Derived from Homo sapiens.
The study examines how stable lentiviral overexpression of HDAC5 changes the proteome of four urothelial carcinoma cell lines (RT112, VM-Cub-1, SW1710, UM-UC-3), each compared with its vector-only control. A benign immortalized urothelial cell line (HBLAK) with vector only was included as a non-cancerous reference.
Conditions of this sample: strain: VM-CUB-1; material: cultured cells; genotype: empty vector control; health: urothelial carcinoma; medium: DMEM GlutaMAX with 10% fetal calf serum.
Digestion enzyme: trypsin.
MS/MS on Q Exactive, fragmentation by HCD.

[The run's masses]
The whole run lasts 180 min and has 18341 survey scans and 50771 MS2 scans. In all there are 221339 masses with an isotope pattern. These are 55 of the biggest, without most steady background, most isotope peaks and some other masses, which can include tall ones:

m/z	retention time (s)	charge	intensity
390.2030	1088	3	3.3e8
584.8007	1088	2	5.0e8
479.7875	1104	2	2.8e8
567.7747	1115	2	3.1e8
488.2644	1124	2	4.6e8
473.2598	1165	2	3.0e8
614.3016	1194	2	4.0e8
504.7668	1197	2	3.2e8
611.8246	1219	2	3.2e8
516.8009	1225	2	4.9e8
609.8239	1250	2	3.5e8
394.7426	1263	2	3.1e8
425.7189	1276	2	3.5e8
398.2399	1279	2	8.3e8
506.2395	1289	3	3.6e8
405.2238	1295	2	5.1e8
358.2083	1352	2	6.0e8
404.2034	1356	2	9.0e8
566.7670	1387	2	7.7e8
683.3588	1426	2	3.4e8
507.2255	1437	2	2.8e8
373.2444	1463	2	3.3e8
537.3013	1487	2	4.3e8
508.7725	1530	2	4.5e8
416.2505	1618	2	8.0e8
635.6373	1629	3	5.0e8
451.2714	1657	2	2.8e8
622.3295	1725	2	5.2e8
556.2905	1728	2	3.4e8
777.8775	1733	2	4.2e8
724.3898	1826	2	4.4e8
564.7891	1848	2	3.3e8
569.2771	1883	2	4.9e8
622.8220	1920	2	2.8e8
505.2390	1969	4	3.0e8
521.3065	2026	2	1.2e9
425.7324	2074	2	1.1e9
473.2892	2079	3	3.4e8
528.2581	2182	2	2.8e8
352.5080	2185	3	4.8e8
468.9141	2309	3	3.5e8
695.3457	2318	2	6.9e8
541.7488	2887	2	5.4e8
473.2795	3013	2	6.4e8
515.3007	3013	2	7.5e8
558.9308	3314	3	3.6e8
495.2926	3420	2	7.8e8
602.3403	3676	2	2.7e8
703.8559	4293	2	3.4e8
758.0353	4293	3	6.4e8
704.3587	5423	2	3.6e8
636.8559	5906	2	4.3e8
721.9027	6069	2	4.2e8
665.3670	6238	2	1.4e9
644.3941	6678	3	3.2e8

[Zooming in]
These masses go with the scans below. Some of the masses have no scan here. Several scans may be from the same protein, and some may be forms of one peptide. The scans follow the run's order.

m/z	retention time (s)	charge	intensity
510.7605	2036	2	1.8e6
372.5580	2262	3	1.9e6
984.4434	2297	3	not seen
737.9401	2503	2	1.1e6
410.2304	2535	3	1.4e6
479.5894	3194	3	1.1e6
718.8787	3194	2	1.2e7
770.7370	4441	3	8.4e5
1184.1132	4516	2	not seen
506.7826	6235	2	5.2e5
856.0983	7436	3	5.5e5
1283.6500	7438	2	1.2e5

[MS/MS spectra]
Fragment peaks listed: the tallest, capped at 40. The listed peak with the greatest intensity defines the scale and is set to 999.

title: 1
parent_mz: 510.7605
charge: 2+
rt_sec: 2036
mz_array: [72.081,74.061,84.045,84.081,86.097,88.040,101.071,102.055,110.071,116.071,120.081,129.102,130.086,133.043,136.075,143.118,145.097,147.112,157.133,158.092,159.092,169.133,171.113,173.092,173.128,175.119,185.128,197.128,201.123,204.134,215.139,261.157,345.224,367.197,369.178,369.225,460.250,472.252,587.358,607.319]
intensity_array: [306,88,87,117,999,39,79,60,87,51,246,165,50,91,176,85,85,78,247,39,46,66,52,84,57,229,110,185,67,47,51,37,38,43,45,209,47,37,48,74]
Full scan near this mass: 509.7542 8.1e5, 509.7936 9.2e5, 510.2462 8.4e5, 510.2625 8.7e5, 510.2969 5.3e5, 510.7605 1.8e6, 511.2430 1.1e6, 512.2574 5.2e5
Peak annotations: Imm-L/I 86.097; Imm-F 120.081; y1+ 175.119; Imm-Q-NH3 84.045; a1+ 101.071; y5+ 607.319; y4+ 460.250; Imm-D 88.040; a2+ 158.092
Candidate sequences:
* QGDIFLGDR | high
From: Lysine-specific demethylase 2A (KDM2A, Q9Y2K7)

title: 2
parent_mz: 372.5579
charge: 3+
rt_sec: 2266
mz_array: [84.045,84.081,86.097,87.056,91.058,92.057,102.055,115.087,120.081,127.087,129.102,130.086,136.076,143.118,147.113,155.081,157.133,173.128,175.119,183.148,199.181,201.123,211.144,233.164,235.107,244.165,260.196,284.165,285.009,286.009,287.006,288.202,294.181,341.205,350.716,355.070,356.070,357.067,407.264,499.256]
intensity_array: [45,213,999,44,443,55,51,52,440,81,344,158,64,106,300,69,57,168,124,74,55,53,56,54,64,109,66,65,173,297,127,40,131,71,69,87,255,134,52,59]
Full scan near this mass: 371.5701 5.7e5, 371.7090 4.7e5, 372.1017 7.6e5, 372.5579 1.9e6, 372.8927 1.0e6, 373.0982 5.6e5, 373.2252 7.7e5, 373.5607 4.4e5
Peak annotations: Imm-L/I 86.097; Imm-F 120.081; y1-H2O+ 129.102; y1+ 147.113; Imm-K-NH3 84.081; y1-NH3+ 130.086; y2+ 294.181; b5+ 499.256; y3+ 407.264; a2+ 87.056
Candidate sequences:
* GGLRDPLIFK | high
From: Lysine-specific demethylase 2A (KDM2A, Q9Y2K7)

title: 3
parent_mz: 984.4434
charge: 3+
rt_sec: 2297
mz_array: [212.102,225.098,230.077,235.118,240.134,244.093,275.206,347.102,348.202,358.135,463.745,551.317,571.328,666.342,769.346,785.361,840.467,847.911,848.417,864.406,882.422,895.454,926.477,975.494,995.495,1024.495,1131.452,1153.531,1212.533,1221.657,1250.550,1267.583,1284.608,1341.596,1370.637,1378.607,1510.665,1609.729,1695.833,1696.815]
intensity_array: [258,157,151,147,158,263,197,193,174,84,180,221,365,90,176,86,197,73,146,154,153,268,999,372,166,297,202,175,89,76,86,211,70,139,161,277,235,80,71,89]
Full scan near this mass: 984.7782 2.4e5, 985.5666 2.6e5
Peak annotations: y8+ 1024.495; y11-NH3+ 1378.607; y7+ 895.454; int(DQ) 244.093; y12+ 1510.665; y4+ 551.317; y10+ 1267.583; y2+ 275.206; int(C(cam)GE) 347.102; b14-H2O++ 769.346; y9+ 1153.531; b3+ 348.202; b9+ 995.495; int(HS) 225.098; b8-H2O+ 864.406; b8+ 882.422; int(PH) 235.118; b12+ 1341.596; y5+ 666.342; b11+ 1212.533; y10-NH3+ 1250.550; int(DQN) 358.135; y13+ 1609.729
Candidate sequences:
* LPHSVTC(cam)SLC(cam)GEVDQNEETQDFEKK via the M+1 peak | very high
From: Lysine-specific demethylase 2A (KDM2A, Q9Y2K7)

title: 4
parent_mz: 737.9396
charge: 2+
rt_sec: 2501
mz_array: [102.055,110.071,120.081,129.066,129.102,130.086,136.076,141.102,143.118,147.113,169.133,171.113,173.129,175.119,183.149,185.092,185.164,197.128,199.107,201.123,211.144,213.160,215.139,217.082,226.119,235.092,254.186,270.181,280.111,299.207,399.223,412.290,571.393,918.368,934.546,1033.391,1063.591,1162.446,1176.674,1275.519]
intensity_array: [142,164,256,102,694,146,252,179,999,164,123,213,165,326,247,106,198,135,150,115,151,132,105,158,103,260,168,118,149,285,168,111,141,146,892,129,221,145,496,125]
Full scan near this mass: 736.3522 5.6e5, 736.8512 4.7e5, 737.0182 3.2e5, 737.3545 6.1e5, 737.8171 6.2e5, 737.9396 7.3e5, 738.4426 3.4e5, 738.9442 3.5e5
Peak annotations: a1+ 143.118; y8+ 934.546; y10+ 1176.674; y1+ 175.119; b2+ 299.207; y9+ 1063.591; b1+ 171.113; Imm-H 110.071; Imm-E 102.055; y5+ 571.393; b3+ 412.290
Candidate sequences:
* (cam)-LKLEPHEGLLLR | moderate
* LK(cam)LEPHEGLLLR | very low
From: Amino acid transporter heavy chain SLC3A2 (SLC3A2, P08195)

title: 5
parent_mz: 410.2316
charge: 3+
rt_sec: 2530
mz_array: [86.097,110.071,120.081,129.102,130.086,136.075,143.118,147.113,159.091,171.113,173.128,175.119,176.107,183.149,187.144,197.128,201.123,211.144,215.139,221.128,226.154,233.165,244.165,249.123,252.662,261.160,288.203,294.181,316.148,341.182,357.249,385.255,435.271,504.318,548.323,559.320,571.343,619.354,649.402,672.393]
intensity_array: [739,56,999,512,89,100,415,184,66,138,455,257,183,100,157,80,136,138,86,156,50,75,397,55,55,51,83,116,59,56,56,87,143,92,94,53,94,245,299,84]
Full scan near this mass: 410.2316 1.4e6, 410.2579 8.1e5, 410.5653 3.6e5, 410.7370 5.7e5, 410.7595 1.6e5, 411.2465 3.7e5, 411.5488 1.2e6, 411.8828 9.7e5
Peak annotations: Imm-F 120.081; Imm-L/I 86.097; y1-H2O+ 129.102; y1+ 147.113; y2+ 294.181; y4+ 504.318; y1-NH3+ 130.086; int(KPD) 341.182; y4++ 252.662
Candidate sequences:
* C(pyrocam)KPDKLPLFK | very low
From: Large ribosomal subunit protein mL65 (MRPS30, Q9NP92), if the peptide is right

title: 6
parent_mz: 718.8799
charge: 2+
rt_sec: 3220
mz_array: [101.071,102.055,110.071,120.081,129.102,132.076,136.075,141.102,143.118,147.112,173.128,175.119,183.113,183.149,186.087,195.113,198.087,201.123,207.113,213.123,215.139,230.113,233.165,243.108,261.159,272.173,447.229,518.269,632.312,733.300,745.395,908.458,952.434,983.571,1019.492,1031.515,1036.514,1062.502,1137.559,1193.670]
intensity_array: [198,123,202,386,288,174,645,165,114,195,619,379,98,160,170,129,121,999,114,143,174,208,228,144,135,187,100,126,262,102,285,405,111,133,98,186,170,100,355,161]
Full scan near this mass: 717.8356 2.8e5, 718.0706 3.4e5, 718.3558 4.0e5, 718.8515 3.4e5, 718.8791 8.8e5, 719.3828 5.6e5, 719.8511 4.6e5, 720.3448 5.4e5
Peak annotations: b2+ 201.123; Imm-Y 136.075; a2+ 173.128; y8+ 908.458; y1+ 175.119; y10+ 1137.559; y7+ 745.395; y6+ 632.312; int(TQ) 230.113; Imm-Q 101.071; y9+ 1036.514; int(NA) 186.087; y5+ 518.269; y4+ 447.229; y9-NH3+ 1019.492; b2-H2O+ 183.113
Candidate sequences:
* SLVTQYLNATGNR | very high
From: Amino acid transporter heavy chain SLC3A2 (SLC3A2, P08195)

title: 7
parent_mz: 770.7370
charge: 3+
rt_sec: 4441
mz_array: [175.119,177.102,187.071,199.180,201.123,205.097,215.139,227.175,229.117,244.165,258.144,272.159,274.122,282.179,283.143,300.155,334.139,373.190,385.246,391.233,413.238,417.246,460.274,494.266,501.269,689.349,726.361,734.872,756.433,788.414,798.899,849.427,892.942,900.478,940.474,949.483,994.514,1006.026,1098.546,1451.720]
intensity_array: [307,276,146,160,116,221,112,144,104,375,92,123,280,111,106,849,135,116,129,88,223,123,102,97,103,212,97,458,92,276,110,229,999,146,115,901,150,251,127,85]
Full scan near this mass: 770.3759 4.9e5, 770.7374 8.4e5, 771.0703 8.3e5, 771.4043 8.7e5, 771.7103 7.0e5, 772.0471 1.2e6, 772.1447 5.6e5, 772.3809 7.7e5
Peak annotations: y16++ 892.942; y17++ 949.483; b3+ 300.155; y13++ 734.872; y1+ 175.119; y18++ 1006.026; y15++ 849.427; b4+ 413.238; int(LL-CO) 199.180; y8+ 900.478; b2+ 187.071; int(LL) 227.175; a4+ 385.246; a3+ 272.159; y3+ 417.246; int(LS) 201.123; y17-H2O++ 940.474; y14++ 798.899; int(DL) 229.117; y13-NH3++ 726.361; y13-NH3+ 1451.720
Candidate sequences:
* ADLLLSTQPGREEGSPLELER | very high
From: Amino acid transporter heavy chain SLC3A2 (SLC3A2, P08195)

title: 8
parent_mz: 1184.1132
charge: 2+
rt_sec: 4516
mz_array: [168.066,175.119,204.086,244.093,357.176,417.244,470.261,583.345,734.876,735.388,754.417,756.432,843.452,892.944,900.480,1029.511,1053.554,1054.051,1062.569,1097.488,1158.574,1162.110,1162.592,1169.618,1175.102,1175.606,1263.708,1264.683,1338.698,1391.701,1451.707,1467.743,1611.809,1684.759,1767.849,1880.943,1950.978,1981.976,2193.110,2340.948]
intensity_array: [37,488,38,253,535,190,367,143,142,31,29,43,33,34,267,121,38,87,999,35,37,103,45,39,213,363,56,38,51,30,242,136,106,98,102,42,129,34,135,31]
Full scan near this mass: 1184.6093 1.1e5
Against scan 7, the neutral mass is about 57.02 Da heavier. The peaks in common include that scan's y1+, y3+, y8+, y13++ and y16++. Moved by the same mass: scan 7's b2+ to 244.093, b3+ to 357.176, b4+ to 470.261.
Peak annotations: y19++ 1062.569; b3+ 357.176; y1+ 175.119; b4+ 470.261; parent-NH3++ 1175.606; y8+ 900.480; b2+ 244.093; y13-NH3+ 1451.707; parent-H2O++ 1175.102; y3+ 417.244; b5+ 583.345; y13++ 734.876; b13+ 1467.743; b20+ 2193.110; b18+ 1950.978; y9+ 1029.511; b15+ 1611.809; y16-NH3+ 1767.849; y19-NH3++ 1054.051; b12+ 1338.698; y6+ 756.432; y17-NH3+ 1880.943; b10+ 1053.554; y10+ 1158.574; y16++ 892.944; y7+ 843.452
Candidate sequences:
* (cam)-ADLLLSTQPGREEGSPLELER | moderate
From: Amino acid transporter heavy chain SLC3A2 (SLC3A2, P08195), if the peptide is right

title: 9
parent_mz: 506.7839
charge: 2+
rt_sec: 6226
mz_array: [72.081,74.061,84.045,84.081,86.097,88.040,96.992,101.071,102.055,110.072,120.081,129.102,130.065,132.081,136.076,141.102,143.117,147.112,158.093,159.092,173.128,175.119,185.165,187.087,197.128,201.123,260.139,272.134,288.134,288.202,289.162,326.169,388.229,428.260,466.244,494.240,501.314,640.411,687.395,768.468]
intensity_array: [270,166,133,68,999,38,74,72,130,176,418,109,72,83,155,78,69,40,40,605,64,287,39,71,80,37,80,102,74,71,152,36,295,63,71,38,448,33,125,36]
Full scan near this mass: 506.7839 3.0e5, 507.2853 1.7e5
Peak annotations: Imm-L/I 86.097; Imm-W 159.092; y4+ 501.314; y3+ 388.229; y1+ 175.119; Imm-V 72.081; Imm-T 74.061; y2+ 289.162; a1+ 84.045; y5+ 687.395; y2-NH3+ 272.134; a2+ 197.128; int(TW-CO) 260.139; int(TW) 288.134; Imm-Q 101.071; y1-NH3+ 158.093; b4-H2O+ 494.240; b3+ 326.169
Candidate sequences:
* (pyro)-QLTWLVNR | very high
From: Lysine-specific demethylase 2A (KDM2A, Q9Y2K7)

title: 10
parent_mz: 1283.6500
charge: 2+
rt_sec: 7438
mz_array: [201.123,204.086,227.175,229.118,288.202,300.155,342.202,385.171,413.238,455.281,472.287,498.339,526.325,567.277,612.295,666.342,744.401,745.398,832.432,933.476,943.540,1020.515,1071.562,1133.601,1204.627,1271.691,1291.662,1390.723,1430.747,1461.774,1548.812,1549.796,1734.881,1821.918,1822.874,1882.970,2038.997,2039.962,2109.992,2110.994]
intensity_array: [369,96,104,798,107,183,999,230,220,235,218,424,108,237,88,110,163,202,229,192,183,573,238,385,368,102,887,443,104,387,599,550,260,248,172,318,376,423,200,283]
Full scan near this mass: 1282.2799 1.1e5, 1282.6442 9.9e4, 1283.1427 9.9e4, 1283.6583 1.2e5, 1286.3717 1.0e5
Peak annotations: b3+ 342.202; y12+ 1291.662; b2+ 229.118; y15+ 1548.812; y9+ 1020.515; y13+ 1390.723; y4+ 498.339; y14+ 1461.774; y10+ 1133.601; y19+ 2038.997; a2+ 201.123; y11+ 1204.627; y20+ iso1 2110.994; y16+ 1734.881; y17+ 1821.918; b4+ 455.281; y7+ 832.432; y6+ 745.398; y20+ 2109.992; y8+ 933.476; b5+ 526.325; y2+ 288.202; int(LL) 227.175
Candidate sequences:
* DLLLAGC(cam)SWSAVSALSTSSC(cam)PLLR via the M+2 peak | very high
From: Lysine-specific demethylase 2A (KDM2A, Q9Y2K7)

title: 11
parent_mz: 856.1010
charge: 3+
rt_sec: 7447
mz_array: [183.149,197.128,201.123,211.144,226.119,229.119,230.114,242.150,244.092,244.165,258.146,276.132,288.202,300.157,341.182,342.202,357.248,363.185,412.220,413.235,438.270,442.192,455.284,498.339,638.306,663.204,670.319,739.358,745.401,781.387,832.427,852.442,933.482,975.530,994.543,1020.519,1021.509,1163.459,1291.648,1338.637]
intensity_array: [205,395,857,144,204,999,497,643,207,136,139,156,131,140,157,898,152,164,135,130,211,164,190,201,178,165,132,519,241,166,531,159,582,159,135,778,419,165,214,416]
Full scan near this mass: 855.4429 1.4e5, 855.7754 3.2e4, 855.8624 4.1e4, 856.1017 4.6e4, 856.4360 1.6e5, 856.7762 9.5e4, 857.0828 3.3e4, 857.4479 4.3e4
Peak annotations: b2+ 229.119; b3+ 342.202; a2+ 201.123; y9+ 1020.519; int(LAG) 242.150; y8+ 933.482; y7+ 832.427; y6+ 745.401; y12+ 1291.648; int(PL-CO) 183.149; y4+ 498.339; b4+ 455.284; int(PL) 211.144; int(SAV) 258.146; y2+ 288.202
Candidate sequences:
* DLLLAGC(cam)SWSAVSALSTSSC(cam)PLLR via the M+2 peak | high
From: Lysine-specific demethylase 2A (KDM2A, Q9Y2K7)

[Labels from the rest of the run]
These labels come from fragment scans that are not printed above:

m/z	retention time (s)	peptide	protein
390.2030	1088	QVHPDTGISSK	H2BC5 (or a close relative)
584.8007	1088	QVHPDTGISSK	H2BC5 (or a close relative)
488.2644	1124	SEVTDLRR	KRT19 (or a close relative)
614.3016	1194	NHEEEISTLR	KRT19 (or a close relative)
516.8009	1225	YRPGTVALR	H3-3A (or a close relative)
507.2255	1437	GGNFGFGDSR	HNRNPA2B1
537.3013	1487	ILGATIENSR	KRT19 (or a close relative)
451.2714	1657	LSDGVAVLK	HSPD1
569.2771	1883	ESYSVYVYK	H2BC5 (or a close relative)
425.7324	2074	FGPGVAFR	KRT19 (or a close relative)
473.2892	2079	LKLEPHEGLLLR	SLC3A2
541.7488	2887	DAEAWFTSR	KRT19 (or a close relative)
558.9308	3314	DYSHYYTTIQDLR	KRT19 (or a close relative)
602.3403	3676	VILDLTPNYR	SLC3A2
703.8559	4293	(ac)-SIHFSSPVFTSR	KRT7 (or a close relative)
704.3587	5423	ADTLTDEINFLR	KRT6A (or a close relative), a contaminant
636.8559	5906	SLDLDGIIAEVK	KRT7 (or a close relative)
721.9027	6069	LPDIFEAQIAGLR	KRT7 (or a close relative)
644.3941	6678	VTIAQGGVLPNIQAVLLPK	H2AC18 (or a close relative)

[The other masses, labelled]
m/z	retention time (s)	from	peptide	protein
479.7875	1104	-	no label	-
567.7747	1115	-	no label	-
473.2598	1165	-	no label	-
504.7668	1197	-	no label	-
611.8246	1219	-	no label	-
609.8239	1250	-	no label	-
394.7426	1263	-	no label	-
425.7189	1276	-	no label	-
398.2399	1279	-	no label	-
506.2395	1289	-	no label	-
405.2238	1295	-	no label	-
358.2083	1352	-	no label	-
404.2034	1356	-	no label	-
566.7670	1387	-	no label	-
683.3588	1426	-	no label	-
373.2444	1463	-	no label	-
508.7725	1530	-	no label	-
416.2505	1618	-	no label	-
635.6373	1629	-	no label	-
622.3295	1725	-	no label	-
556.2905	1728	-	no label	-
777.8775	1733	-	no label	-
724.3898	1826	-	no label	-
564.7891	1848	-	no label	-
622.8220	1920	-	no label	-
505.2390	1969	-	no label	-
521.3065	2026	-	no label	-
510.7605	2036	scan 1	QGDIFLGDR	KDM2A
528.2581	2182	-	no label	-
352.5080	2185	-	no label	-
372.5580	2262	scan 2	GGLRDPLIFK	KDM2A
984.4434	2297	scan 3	LPHSVTC(cam)SLC(cam)GEVDQNEETQDFEKK via the M+1 peak	KDM2A
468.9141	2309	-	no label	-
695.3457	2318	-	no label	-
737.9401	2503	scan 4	(cam)-LKLEPHEGLLLR (site uncertain)	SLC3A2
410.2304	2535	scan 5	C(pyrocam)KPDKLPLFK (only a guess)	MRPS30, if the peptide is right
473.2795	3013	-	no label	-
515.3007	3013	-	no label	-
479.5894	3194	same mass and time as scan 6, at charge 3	SLVTQYLNATGNR	SLC3A2
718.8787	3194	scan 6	SLVTQYLNATGNR	SLC3A2
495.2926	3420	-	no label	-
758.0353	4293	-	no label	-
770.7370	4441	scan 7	ADLLLSTQPGREEGSPLELER	SLC3A2
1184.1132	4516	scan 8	(cam)-ADLLLSTQPGREEGSPLELER (uncertain)	SLC3A2, if the peptide is right
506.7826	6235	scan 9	(pyro)-QLTWLVNR	KDM2A
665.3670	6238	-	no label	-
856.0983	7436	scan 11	DLLLAGC(cam)SWSAVSALSTSSC(cam)PLLR via the M+2 peak	KDM2A
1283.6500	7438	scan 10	DLLLAGC(cam)SWSAVSALSTSSC(cam)PLLR via the M+2 peak	KDM2A

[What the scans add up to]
- Scans 1, 2, 3, 9, 10 and 11: 5 peptides of Lysine-specific demethylase 2A (KDM2A, Q9Y2K7). These scans cover residues 70-79, 253-261, 614-638, 968-975 and 981-1004 of its 1162 residues.
- Scans 4, 6 and 7: 3 peptides of Amino acid transporter heavy chain SLC3A2 (SLC3A2, P08195). These scans cover residues 417-429 and 593-625 of its 630 residues. Scan 8 may belong here too.